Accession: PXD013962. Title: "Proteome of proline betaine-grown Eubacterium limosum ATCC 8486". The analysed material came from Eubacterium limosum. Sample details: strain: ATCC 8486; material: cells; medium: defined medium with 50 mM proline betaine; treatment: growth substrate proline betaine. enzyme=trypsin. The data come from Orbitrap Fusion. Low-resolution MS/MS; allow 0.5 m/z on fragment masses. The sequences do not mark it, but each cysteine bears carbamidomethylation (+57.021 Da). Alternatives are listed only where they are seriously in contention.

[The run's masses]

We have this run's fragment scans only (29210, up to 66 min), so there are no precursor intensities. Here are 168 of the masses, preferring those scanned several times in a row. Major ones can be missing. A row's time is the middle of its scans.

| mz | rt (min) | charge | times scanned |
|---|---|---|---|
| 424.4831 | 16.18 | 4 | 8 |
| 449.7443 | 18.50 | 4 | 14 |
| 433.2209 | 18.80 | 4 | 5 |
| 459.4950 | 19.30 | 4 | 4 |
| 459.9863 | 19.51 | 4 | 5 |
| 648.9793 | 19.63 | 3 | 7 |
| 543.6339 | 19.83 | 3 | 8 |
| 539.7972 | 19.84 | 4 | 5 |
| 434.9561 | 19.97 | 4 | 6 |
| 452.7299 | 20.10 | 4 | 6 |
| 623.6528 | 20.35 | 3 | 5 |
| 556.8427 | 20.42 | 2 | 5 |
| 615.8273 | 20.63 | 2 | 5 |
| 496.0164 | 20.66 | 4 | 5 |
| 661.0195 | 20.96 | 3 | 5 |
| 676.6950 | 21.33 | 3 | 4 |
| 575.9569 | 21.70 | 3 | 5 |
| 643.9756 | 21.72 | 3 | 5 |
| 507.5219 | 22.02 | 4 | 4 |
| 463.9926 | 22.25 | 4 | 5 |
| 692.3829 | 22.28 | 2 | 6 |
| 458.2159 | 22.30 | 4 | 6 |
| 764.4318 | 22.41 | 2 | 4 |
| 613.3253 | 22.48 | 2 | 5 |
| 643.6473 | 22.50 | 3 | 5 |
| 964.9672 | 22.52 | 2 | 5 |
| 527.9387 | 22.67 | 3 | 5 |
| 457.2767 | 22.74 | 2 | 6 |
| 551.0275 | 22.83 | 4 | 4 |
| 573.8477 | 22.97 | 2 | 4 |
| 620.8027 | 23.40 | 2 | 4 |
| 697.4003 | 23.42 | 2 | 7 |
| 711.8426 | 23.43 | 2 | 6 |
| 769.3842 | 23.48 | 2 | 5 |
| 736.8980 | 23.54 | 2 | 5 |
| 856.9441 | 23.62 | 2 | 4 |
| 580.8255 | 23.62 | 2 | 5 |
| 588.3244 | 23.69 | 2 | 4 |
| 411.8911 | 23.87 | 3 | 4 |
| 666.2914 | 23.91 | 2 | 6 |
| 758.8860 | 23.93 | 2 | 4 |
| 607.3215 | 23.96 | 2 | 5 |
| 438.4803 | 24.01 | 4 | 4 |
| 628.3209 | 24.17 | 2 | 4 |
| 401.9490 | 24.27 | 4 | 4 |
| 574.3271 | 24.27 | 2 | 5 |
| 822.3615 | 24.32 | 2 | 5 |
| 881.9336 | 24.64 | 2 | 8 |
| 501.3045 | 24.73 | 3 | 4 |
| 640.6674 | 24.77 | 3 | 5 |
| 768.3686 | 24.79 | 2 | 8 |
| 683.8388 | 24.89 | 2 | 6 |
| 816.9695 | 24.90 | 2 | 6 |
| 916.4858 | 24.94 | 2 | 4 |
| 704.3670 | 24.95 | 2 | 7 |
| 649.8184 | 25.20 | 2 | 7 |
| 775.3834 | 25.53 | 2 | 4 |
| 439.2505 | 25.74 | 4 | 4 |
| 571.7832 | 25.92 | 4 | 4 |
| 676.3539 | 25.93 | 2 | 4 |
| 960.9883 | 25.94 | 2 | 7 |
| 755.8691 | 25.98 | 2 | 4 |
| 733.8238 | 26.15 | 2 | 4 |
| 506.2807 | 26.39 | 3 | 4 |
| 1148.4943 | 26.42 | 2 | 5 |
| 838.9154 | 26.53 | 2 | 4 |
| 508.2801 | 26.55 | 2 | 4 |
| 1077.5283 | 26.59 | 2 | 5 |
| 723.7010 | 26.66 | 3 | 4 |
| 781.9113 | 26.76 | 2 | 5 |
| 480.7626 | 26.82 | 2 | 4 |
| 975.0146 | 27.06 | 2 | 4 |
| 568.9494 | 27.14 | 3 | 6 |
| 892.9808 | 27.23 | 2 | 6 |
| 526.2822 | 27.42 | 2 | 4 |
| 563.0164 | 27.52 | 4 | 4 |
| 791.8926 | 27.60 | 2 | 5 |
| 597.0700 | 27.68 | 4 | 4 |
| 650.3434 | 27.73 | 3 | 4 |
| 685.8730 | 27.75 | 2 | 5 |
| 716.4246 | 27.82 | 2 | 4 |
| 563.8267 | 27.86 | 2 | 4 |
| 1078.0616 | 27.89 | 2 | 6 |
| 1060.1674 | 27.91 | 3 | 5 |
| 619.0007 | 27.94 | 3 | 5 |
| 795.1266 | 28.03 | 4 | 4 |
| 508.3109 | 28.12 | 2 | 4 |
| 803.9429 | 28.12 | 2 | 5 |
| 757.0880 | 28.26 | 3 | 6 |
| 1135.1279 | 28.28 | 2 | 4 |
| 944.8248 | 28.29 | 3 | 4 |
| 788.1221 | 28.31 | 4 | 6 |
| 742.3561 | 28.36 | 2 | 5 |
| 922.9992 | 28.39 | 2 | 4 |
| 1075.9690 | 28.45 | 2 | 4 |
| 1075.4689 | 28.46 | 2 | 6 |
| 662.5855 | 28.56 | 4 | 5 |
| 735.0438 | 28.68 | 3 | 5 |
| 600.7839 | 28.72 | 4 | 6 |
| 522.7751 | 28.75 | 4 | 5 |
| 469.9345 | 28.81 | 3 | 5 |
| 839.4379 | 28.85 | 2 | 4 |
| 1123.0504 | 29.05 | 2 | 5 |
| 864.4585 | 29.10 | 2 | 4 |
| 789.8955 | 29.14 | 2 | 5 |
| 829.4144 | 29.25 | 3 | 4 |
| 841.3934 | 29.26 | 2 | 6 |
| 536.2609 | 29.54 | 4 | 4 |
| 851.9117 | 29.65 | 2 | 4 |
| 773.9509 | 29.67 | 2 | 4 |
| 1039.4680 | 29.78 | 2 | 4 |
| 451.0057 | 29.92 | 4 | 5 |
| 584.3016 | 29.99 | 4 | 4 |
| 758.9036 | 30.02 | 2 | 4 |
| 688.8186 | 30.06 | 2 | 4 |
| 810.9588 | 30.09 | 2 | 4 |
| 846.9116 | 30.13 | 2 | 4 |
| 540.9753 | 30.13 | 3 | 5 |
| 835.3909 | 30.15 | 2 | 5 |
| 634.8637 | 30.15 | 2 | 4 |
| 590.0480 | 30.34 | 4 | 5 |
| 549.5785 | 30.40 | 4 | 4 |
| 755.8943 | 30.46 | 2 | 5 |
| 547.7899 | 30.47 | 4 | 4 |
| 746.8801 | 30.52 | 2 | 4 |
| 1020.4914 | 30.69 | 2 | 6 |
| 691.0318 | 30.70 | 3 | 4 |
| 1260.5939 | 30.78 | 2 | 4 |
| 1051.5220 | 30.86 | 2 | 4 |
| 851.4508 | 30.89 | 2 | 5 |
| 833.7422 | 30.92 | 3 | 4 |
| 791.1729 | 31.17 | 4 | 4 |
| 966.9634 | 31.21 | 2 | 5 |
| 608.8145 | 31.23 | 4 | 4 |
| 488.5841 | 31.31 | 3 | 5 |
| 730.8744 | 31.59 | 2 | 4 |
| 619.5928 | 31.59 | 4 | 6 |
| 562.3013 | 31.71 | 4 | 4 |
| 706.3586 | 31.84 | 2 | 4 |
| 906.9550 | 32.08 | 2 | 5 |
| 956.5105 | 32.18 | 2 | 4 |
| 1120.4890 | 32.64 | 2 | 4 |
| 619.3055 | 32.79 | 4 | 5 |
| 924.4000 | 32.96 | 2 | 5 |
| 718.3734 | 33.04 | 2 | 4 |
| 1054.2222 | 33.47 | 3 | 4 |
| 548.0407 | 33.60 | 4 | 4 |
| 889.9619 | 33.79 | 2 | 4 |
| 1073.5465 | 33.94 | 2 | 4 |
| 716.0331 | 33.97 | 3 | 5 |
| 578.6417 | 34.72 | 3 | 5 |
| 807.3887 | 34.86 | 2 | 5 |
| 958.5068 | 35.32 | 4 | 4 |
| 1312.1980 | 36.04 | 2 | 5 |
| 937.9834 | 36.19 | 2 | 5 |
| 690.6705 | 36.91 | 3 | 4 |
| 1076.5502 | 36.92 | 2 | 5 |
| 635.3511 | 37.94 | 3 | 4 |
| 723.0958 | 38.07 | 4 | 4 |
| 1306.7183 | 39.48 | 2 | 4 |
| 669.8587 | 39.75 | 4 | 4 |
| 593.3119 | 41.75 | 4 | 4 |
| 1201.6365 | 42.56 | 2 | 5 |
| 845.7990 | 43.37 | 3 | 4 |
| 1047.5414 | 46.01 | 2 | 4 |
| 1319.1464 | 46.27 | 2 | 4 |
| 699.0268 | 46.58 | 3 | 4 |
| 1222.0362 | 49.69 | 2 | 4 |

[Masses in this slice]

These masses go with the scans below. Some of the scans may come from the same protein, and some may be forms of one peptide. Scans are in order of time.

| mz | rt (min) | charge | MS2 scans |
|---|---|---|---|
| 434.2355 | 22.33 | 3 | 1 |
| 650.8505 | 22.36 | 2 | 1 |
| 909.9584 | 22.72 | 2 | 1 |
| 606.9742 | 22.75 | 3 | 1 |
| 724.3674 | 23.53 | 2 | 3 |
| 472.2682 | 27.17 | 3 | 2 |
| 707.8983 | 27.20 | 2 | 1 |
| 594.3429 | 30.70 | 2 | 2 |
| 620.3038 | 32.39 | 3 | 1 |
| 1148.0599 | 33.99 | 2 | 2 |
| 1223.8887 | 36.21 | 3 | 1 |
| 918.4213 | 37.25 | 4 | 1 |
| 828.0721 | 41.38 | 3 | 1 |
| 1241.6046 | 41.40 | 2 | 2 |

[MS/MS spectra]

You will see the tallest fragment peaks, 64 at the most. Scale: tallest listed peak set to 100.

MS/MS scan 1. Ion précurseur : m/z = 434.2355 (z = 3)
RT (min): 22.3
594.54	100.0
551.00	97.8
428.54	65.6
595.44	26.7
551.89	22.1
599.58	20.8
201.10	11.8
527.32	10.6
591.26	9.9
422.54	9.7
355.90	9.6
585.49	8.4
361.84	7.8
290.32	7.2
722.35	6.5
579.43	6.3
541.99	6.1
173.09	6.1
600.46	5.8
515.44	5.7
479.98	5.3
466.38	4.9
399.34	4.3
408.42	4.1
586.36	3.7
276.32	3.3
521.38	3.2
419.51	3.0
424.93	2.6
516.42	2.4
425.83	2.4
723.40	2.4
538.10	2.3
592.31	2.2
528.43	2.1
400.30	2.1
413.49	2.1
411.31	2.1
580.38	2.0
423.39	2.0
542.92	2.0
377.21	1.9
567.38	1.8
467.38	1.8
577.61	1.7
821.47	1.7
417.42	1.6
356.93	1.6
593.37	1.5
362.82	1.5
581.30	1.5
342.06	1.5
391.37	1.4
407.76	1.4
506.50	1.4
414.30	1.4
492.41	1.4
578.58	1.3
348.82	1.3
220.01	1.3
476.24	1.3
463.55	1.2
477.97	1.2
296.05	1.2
Sequences that fit:
  LSAAHSEIMTLK: 0.99
Peak labels: {"173.09": "a2", "201.10": "b2", "411.31": "y7^2", "428.54": "p-H2O^3", "515.44": "y9^2", "521.38": "b10^2", "551.00": "y10^2", "585.49": "y11-H2O^2", "594.54": "y11^2"}

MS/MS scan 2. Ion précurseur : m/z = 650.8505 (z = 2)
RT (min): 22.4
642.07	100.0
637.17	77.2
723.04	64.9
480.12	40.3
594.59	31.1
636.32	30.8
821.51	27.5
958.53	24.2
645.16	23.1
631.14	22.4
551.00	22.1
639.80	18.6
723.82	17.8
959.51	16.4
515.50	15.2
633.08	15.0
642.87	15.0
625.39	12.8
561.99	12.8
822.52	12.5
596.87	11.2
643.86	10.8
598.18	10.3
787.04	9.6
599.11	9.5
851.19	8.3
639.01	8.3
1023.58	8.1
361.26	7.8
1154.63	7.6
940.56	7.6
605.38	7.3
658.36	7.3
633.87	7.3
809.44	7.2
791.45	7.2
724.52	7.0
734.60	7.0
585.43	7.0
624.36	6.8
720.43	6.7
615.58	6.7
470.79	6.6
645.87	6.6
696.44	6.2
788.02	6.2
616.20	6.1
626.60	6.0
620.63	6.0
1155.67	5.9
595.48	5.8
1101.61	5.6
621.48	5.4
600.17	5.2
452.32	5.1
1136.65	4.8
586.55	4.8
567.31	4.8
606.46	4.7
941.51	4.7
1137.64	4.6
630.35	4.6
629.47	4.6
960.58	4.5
Same neutral mass as scan 1, at another charge and at about the same time. Shared peaks include that scan's y9^2, y10^2 and y11^2.
Sequences that fit:
  LSAAHSEIMTLK: 0.99
Peak labels: {"361.26": "y3", "452.32": "a5", "480.12": "b5 or y8^2", "515.50": "y9^2", "551.00": "y10^2", "567.31": "b6", "594.59": "y11^2", "605.38": "y5", "642.07": "p-H2O^2", "696.44": "b7", "791.45": "b8-H2O", "809.44": "b8", "821.51": "y7", "822.52": "y7+i", "958.53": "y8", "959.51": "y8+i", "1023.58": "b10-H2O", "1136.65": "b11-H2O", "1154.63": "b11", "1155.67": "b11+i"}

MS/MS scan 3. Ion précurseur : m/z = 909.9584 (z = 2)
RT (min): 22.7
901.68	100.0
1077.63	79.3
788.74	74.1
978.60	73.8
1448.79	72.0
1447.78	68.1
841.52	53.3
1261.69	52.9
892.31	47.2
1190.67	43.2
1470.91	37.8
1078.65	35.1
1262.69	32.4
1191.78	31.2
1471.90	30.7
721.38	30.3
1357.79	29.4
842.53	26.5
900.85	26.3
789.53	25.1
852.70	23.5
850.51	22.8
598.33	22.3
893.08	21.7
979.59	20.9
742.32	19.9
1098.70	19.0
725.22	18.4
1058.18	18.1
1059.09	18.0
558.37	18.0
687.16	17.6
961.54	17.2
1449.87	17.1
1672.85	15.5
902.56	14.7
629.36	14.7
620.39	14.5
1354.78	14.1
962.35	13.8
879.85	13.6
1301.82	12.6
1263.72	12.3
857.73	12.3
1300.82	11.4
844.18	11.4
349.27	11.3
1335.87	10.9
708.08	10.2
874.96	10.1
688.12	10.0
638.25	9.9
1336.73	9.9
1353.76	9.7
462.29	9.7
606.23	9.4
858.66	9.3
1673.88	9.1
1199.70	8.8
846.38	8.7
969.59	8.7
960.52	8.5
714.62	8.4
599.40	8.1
Sequences that fit:
  NEKGEALVQETSAISDK: 0.99
Peak labels: {"349.27": "y3", "462.29": "y4", "558.37": "b5", "620.39": "y6", "629.36": "b6", "721.38": "y7", "742.32": "b7", "788.74": "y15^2", "841.52": "b8", "842.53": "b8+i", "844.18": "y16-H2O^2", "850.51": "y8", "900.85": "p-H2O^2", "960.52": "y9-H2O", "961.54": "y9-NH3", "969.59": "b9", "978.60": "y9", "979.59": "y9+i", "1077.63": "y10", "1078.65": "y10+i", "1098.70": "b10", "1190.67": "y11", "1191.78": "y11+i", "1199.70": "b11", "1261.69": "y12", "1262.69": "y12+i", "1357.79": "b13", "1447.78": "y14", "1448.79": "y14+i", "1470.91": "b14", "1471.90": "b14+i", "1672.85": "b16", "1673.88": "b16+i"}

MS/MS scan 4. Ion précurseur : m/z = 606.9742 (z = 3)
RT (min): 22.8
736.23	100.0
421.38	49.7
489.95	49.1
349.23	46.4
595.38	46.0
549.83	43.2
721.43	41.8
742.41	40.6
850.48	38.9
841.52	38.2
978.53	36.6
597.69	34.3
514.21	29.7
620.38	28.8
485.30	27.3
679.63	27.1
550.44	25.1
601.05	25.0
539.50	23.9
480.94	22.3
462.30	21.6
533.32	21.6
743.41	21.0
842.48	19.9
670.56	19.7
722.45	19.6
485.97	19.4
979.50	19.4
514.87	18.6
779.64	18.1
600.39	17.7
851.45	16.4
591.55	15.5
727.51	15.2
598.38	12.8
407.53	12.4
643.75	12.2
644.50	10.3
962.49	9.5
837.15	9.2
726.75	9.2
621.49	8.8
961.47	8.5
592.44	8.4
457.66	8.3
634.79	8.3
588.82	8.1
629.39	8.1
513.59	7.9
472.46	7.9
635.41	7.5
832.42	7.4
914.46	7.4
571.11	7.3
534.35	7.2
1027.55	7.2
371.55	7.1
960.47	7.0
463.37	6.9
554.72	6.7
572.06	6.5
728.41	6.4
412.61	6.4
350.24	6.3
The same neutral mass as scan 3, in a different charge state and at about the same time. The peaks in common include scan 3's b7, b8, y3, y4, y6, y7, y8 and y9.
Sequences that fit:
  NEKGEALVQETSAISDK: 0.99
Peak labels: {"349.23": "y3", "350.24": "y3+i", "421.38": "b8^2", "462.30": "y4", "463.37": "y4+i", "480.94": "y9-H2O^2", "485.30": "b9^2", "489.95": "y9^2", "533.32": "y5", "534.35": "y5+i", "539.50": "y10^2", "549.83": "b10^2", "591.55": "b11-H2O^2", "600.39": "b11^2", "620.38": "y6", "621.49": "y6+i", "629.39": "b6", "670.56": "b13-H2O^2", "679.63": "b13^2", "721.43": "y7", "722.45": "y7+i", "736.23": "b14^2", "742.41": "b7", "743.41": "b7+i", "779.64": "b15^2 or y15-H2O^2", "832.42": "y8-H2O", "837.15": "b16^2", "841.52": "b8", "842.48": "b8+i", "850.48": "y8", "851.45": "y8+i", "960.47": "y9-H2O", "961.47": "y9-NH3", "978.53": "y9", "979.50": "y9+i"}

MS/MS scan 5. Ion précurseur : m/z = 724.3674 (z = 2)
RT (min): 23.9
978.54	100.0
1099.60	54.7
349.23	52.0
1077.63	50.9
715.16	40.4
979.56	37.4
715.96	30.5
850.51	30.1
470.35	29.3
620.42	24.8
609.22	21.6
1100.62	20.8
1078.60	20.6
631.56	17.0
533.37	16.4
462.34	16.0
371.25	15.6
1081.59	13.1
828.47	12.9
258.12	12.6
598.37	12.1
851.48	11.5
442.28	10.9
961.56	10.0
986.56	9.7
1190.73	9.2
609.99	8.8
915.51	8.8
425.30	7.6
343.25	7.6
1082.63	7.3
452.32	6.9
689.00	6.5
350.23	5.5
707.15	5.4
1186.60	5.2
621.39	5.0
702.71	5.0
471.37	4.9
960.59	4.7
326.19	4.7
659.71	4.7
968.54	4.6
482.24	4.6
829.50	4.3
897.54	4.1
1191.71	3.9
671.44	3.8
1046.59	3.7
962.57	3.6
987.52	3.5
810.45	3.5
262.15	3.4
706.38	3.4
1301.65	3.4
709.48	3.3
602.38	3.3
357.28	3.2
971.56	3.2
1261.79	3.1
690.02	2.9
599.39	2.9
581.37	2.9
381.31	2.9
Compared with scan 4, the neutral mass is about 371.18 Da lighter. Shared peaks include that scan's y3, y4, y5, y6, y8 and y9. Moved by the same mass: that scan's b6 to 258.12 (b3 here), b7 to 371.25 (b4 here), b8 to 470.35 (b5 here).
Sequences that fit:
  GEALVQETSAISDK: 0.99
Peak labels: {"258.12": "b3", "262.15": "y2", "343.25": "a4", "349.23": "y3", "350.23": "y3+i", "371.25": "b4", "442.28": "a5", "452.32": "b5-H2O", "462.34": "y4", "470.35": "b5", "471.37": "b5+i", "533.37": "y5", "581.37": "b6-NH3", "598.37": "b6", "599.39": "b6+i", "602.38": "y6-H2O", "620.42": "y6", "621.39": "y6+i", "631.56": "y12^2", "709.48": "b7-H2O", "715.16": "p-H2O^2", "810.45": "b8-H2O", "828.47": "b8", "829.50": "b8+i", "850.51": "y8", "851.48": "y8+i", "897.54": "b9-H2O", "915.51": "b9", "960.59": "y9-H2O", "961.56": "y9-NH3", "962.57": "y9-NH3+i", "968.54": "b10-H2O", "978.54": "y9", "979.56": "y9+i", "986.56": "b10", "987.52": "b10+i", "1077.63": "y10", "1078.60": "y10+i", "1081.59": "b11-H2O", "1099.60": "b11", "1100.62": "b11+i", "1186.60": "b12", "1190.73": "y11", "1191.71": "y11+i", "1261.79": "y12", "1301.65": "b13"}

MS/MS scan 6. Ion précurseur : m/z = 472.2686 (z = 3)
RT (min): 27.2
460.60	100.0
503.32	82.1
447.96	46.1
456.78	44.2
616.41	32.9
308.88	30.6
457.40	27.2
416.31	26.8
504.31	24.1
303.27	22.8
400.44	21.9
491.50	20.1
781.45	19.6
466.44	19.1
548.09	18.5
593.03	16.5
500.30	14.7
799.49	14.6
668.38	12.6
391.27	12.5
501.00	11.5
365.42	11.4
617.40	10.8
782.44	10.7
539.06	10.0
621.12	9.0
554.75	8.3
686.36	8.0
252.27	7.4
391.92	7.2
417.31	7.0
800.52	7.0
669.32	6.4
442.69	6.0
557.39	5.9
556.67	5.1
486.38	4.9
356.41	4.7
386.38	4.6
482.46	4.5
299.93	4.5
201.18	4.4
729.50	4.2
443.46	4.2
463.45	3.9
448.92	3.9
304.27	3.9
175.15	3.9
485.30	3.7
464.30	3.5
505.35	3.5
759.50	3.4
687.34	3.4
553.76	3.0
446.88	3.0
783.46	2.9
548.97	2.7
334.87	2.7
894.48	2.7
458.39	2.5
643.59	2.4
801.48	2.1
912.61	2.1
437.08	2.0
Sequences that fit:
  EDKEALLLSLQR: 0.99
Peak labels: {"175.15": "y1", "303.27": "y2", "308.88": "y5^2", "365.42": "y6^2", "391.27": "b7-H2O^2 or y10^3", "400.44": "b7^2", "416.31": "y3", "417.31": "y3+i", "447.96": "b8-H2O^2", "456.78": "b8^2", "457.40": "y8^2", "466.44": "p-H2O^3", "491.50": "b9-H2O^2", "500.30": "b9^2", "503.32": "y4", "504.31": "y4+i", "548.09": "b10-H2O^2", "616.41": "y5", "617.40": "y5+i", "621.12": "b11^2", "643.59": "y11^2", "668.38": "b6-H2O", "686.36": "b6", "687.34": "b6+i", "729.50": "y6", "781.45": "b7-H2O", "782.44": "b7-H2O+i", "799.49": "b7", "800.52": "b7+i", "912.61": "b8"}

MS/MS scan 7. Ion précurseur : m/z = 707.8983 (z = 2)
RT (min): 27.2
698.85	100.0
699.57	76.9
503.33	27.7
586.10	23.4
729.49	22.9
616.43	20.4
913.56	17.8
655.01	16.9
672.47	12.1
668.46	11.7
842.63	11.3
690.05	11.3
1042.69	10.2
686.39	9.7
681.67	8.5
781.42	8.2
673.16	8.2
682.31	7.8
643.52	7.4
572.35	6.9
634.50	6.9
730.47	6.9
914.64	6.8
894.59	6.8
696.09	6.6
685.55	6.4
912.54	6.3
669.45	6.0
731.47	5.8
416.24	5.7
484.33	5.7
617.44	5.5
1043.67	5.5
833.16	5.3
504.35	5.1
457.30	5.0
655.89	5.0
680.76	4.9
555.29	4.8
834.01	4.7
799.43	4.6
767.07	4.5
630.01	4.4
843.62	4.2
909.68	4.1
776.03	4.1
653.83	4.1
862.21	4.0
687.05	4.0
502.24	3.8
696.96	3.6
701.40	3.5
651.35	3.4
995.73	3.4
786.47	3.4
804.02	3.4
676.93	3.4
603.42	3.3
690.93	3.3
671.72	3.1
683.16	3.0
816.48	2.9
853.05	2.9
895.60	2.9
Same neutral mass as scan 6, in a different charge state and at about the same time. The peaks in common include that scan's b6, b7, b8, y3, y4, y5 and y6.
Sequences that fit:
  EDKEALLLSLQR: 0.99
Peak labels: {"416.24": "y3", "484.33": "b4-H2O", "502.24": "b4", "503.33": "y4", "504.35": "y4+i", "555.29": "b5-H2O", "586.10": "y10^2", "616.43": "y5", "617.44": "y5+i", "668.46": "b6-H2O", "686.39": "b6", "698.85": "p-H2O^2", "729.49": "y6", "730.47": "y6+i", "781.42": "b7-H2O", "799.43": "b7", "842.63": "y7", "843.62": "y7+i", "894.59": "b8-H2O", "912.54": "b8", "913.56": "y8", "914.64": "y8+i", "1042.69": "y9", "1043.67": "y9+i"}

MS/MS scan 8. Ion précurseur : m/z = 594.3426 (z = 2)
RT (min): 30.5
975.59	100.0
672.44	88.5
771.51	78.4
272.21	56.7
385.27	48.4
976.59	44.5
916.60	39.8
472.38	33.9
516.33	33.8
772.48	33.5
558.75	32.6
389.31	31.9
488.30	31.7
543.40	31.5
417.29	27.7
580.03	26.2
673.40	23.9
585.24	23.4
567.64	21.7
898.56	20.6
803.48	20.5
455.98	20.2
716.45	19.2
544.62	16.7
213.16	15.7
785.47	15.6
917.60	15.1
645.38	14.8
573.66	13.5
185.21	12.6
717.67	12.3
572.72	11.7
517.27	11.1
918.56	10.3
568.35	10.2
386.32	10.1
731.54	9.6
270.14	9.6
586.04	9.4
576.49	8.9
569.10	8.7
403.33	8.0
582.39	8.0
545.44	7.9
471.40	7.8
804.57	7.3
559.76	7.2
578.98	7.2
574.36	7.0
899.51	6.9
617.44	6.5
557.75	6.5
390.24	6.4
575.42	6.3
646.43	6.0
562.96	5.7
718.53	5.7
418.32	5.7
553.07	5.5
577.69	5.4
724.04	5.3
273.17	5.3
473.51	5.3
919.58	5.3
Sequences that fit:
  VLGFVEASLPR: 0.99
Peak labels: {"185.21": "a2", "213.16": "b2", "270.14": "b3", "272.21": "y2", "385.27": "y3", "389.31": "a4", "417.29": "b4", "418.32": "b4+i", "472.38": "y4", "473.51": "y4+i", "488.30": "y9^2", "516.33": "b5", "517.27": "b5+i", "543.40": "y5", "585.24": "p-H2O^2", "617.44": "a6", "645.38": "b6", "646.43": "b6+i", "672.44": "y6", "673.40": "y6+i", "716.45": "b7", "771.51": "y7", "772.48": "y7+i", "785.47": "b8-H2O", "803.48": "b8", "804.57": "b8+i", "898.56": "b9-H2O", "899.51": "b9-H2O+i", "916.60": "b9", "917.60": "b9+i", "918.56": "y8", "919.58": "y8+i", "975.59": "y9", "976.59": "y9+i"}

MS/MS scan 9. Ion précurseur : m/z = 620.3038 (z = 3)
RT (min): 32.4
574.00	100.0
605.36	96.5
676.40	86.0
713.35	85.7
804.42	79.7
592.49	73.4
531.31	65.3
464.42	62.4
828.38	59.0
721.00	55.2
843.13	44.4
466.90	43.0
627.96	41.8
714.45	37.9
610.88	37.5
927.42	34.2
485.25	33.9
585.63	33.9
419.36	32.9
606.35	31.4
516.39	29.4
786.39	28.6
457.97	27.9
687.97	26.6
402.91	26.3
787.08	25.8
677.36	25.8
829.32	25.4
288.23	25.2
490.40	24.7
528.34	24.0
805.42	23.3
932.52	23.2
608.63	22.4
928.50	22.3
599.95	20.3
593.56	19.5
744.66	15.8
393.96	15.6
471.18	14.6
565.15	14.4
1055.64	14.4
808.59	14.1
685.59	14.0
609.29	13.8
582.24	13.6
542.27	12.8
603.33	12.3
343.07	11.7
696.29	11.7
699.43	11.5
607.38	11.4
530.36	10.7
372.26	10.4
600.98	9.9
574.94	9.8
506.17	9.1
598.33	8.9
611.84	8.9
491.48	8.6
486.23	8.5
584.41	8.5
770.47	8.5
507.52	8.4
Sequences that fit:
  NEQIDLDVQQADAMLR: 0.99
Peak labels: {"288.23": "y2", "372.26": "b3", "402.91": "y7^2", "419.36": "y3", "464.42": "b8^2", "466.90": "y8^2", "485.25": "b4", "486.23": "b4+i", "490.40": "y4", "491.48": "y4+i", "516.39": "y9^2", "528.34": "b9^2", "574.00": "y10^2", "582.24": "b5-H2O", "592.49": "b10^2", "605.36": "y5", "606.35": "y5+i", "627.96": "b11^2", "676.40": "y6", "677.36": "y6+i", "685.59": "b12^2", "687.97": "y12^2", "696.29": "b6-NH3", "713.35": "b6", "714.45": "b6+i", "721.00": "b13^2", "744.66": "y13^2", "786.39": "b14^2 or y7-H2O", "804.42": "y7", "805.42": "y7+i", "808.59": "y14^2", "828.38": "b7", "829.32": "b7+i", "843.13": "b15^2", "927.42": "b8", "928.50": "b8+i", "932.52": "y8", "1055.64": "b9"}

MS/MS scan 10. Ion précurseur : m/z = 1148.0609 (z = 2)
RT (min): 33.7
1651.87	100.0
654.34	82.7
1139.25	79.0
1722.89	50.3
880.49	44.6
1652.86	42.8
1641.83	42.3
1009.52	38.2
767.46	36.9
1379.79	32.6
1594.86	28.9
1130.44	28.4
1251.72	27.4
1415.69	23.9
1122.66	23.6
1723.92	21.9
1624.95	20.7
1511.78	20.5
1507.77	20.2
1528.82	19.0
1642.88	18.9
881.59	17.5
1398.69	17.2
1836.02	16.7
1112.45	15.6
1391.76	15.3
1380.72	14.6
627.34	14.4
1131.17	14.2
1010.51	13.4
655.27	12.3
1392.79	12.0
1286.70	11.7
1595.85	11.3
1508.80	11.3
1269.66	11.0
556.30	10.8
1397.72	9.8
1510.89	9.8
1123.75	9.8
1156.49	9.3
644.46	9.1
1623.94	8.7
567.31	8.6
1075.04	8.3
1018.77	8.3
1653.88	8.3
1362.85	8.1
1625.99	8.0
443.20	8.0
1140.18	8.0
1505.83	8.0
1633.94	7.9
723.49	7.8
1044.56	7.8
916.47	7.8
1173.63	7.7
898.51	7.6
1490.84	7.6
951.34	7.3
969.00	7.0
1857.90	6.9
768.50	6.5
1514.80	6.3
Sequences that fit:
  QMAELAGSQQELELLSEQYK: 0.99
Peak labels: {"443.20": "b4-NH3", "556.30": "b5-NH3", "567.31": "y4", "627.34": "b6-NH3", "644.46": "b6", "654.34": "y5", "655.27": "y5+i", "767.46": "y6", "768.50": "y6+i", "880.49": "y7", "881.59": "y7+i", "898.51": "b9-H2O", "916.47": "b9", "1009.52": "y8", "1010.51": "y8+i", "1018.77": "y18^2", "1044.56": "b10", "1122.66": "y9", "1123.75": "y9+i", "1139.25": "p-H2O^2", "1156.49": "b11-NH3", "1173.63": "b11", "1251.72": "y10", "1269.66": "b12-NH3", "1286.70": "b12", "1379.79": "y11", "1380.72": "y11+i", "1397.72": "b13-H2O", "1398.69": "b13-NH3", "1415.69": "b13", "1490.84": "y12-NH3", "1507.77": "y12", "1508.80": "y12+i", "1511.78": "b14-NH3", "1528.82": "b14", "1594.86": "y13", "1595.85": "y13+i", "1623.94": "b15-H2O", "1633.94": "y14-H2O", "1641.83": "b15", "1642.88": "b15+i", "1651.87": "y14", "1652.86": "y14+i", "1722.89": "y15", "1723.92": "y15+i", "1836.02": "y16", "1857.90": "b17"}

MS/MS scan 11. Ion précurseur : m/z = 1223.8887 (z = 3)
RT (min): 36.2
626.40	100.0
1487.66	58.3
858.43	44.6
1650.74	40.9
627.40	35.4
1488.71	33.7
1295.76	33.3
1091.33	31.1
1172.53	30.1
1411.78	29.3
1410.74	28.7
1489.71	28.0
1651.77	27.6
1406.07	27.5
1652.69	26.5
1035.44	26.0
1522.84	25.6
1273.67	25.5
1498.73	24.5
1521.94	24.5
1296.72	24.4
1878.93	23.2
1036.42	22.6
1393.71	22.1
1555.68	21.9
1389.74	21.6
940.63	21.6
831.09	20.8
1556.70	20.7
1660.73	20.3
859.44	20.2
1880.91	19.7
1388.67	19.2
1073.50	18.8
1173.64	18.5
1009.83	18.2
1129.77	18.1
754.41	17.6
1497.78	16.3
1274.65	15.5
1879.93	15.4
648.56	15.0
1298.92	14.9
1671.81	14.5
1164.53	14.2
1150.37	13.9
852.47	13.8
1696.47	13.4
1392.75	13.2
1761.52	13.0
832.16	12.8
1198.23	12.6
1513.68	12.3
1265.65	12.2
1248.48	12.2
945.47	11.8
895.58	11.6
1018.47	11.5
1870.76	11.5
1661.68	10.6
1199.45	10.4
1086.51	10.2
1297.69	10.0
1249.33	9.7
Sequences that fit:
  MESVENAVSQVTDVYDLEYSDPEEGEQPPTALK: 0.90
Peak labels: {"626.40": "y6", "627.40": "y6+i", "648.56": "y12^2", "754.41": "y7", "831.09": "y15^2", "895.58": "y16^2", "940.63": "y9", "1009.83": "y18^2", "1091.33": "y19^2", "1198.23": "y21^2", "1248.48": "y22^2", "1295.76": "y12", "1296.72": "y12+i", "1393.71": "y13-NH3", "1406.07": "y25^2", "1410.74": "y13", "1411.78": "y13+i", "1497.78": "y14", "1513.68": "b27-H2O^2", "1522.84": "b27^2", "1660.73": "y15", "1661.68": "y15+i", "1880.91": "b17"}

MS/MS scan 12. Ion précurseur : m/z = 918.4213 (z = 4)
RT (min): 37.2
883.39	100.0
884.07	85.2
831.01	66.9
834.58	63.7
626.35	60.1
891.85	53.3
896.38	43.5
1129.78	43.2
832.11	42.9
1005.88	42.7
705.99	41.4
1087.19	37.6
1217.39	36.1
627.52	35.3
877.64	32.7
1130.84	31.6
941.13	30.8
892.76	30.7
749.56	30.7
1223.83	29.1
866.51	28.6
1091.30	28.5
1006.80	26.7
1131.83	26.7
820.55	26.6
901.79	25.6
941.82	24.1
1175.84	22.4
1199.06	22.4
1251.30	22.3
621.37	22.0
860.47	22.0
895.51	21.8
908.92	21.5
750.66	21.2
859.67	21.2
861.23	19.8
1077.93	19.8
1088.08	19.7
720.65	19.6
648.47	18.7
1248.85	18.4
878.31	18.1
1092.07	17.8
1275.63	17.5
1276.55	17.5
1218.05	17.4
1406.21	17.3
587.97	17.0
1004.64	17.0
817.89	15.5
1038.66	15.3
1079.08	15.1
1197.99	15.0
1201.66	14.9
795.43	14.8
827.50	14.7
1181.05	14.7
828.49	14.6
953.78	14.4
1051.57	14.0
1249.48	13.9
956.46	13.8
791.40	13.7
Sequences that fit:
  MESVENAVSQVTDVYDLEYSDPEEGEQPPTALK with an M+1 precursor: 0.85
Peak labels: {"626.35": "y6", "648.47": "y12^2", "705.99": "y13^2", "749.56": "y14^2", "831.01": "y15^2", "860.47": "b8", "866.51": "y8-NH3", "883.39": "y8", "895.51": "y16^2", "941.13": "b17^2", "1005.88": "b18^2", "1051.57": "y10-H2O", "1087.19": "b19^2", "1091.30": "y19^2", "1197.99": "y21^2", "1248.85": "y22^2", "1275.63": "b12", "1276.55": "b12+i"}

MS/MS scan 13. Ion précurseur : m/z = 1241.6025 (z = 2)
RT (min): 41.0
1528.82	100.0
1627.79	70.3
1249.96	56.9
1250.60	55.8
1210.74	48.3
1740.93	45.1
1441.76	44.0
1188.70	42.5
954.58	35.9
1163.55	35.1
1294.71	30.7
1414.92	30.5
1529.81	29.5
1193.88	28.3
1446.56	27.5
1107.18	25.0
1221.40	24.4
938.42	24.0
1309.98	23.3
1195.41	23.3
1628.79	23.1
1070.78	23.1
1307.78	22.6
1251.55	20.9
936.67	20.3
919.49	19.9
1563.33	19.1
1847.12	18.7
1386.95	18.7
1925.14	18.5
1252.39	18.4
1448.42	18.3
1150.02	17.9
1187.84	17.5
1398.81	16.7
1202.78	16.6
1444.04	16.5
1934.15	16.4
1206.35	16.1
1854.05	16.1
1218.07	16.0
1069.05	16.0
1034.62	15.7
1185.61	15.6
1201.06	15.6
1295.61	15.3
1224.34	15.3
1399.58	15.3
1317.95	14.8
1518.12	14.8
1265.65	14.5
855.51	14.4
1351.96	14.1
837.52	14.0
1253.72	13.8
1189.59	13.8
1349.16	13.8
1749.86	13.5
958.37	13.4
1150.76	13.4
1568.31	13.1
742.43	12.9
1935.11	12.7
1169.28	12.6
Sequences that fit:
  TAEGQAALIVSFMEDDAALSDSIK: 0.99
Peak labels: {"742.43": "b8", "837.52": "b9-H2O", "855.51": "b9", "919.49": "y9", "936.67": "b10-H2O", "954.58": "b10", "1034.62": "y10", "1163.55": "y11", "1188.70": "b12", "1189.59": "b12+i", "1294.71": "y12", "1295.61": "y12+i", "1441.76": "y13", "1528.82": "y14", "1529.81": "y14+i", "1627.79": "y15", "1628.79": "y15+i", "1740.93": "y16", "1749.86": "b17", "1854.05": "y17", "1925.14": "y18"}

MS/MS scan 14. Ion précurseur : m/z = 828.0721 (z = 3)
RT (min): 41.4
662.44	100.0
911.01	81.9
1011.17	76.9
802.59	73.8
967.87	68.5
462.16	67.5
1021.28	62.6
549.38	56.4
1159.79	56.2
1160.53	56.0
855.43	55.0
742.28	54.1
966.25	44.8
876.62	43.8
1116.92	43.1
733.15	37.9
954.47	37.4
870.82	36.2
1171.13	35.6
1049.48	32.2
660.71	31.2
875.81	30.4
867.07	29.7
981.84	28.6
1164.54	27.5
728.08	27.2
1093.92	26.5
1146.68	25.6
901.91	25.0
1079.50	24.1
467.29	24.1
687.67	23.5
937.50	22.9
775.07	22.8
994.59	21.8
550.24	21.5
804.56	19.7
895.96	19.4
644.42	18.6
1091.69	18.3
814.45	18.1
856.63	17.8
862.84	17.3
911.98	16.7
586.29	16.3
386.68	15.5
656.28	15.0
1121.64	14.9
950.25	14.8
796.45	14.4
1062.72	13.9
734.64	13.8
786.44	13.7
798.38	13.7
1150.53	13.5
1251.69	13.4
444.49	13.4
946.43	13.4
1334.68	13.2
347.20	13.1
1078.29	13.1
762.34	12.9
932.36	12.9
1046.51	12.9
The same neutral mass as scan 13, in a different charge state and at about the same time. Shared peaks include that scan's b8, b9 and b10.
Sequences that fit:
  TAEGQAALIVSFMEDDAALSDSIK: 0.90
Peak labels: {"347.20": "y3", "462.16": "y4", "549.38": "y5", "550.24": "y5+i", "660.71": "b13^2", "662.44": "y6", "742.28": "b8", "814.45": "y15^2", "855.43": "b9", "870.82": "y16^2", "875.81": "b17^2", "901.91": "b18-H2O^2", "911.01": "b18^2", "937.50": "b10-NH3", "954.47": "b10", "967.87": "b19^2", "1011.17": "b20^2", "1062.72": "y20^2", "1146.68": "y22-H2O^2", "1159.79": "b23-H2O^2"}

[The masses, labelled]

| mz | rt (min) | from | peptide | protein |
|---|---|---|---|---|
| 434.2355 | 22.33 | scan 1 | LSAAHSEIMTLK | MFS transporter (A0AAC9QWU7) |
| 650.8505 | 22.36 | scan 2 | LSAAHSEIMTLK | MFS transporter (A0AAC9QWU7) |
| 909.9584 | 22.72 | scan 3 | NEKGEALVQETSAISDK | MFS transporter (A0AAC9QWU7) |
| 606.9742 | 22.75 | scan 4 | NEKGEALVQETSAISDK | MFS transporter (A0AAC9QWU7) |
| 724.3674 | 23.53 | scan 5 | GEALVQETSAISDK | MFS transporter (A0AAC9QWU7) |
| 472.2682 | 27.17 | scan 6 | EDKEALLLSLQR | MFS transporter (A0AAC9QWU7) |
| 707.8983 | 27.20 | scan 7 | EDKEALLLSLQR | MFS transporter (A0AAC9QWU7) |
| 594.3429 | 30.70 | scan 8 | VLGFVEASLPR | MFS transporter (A0AAC9QWU7) |
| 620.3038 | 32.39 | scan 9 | NEQIDLDVQQADAMLR | MFS transporter (A0AAC9QWU7) |
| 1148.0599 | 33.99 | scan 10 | QMAELAGSQQELELLSEQYK | MFS transporter (A0AAC9QWU7) |
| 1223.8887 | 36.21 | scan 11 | MESVENAVSQVTDVYDLEYSDPEEGEQPPTALK | MFS transporter (A0AAC9QWU7) |
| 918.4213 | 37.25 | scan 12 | MESVENAVSQVTDVYDLEYSDPEEGEQPPTALK with an M+1 precursor | MFS transporter (A0AAC9QWU7) |
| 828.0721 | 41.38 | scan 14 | TAEGQAALIVSFMEDDAALSDSIK | MFS transporter (A0AAC9QWU7) |
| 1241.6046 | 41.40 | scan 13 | TAEGQAALIVSFMEDDAALSDSIK | MFS transporter (A0AAC9QWU7) |

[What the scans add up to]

- Scans 1, 2, 3, 4, 5, 6, 7, 8, 9, 10, 11, 12, 13 and 14: 9 peptides of MFS transporter (B2M23_17645, A0AAC9QWU7). These scans cover residues 15-26, 45-60, 87-115, 172-206, 235-254 and 282-314 of its 624 residues.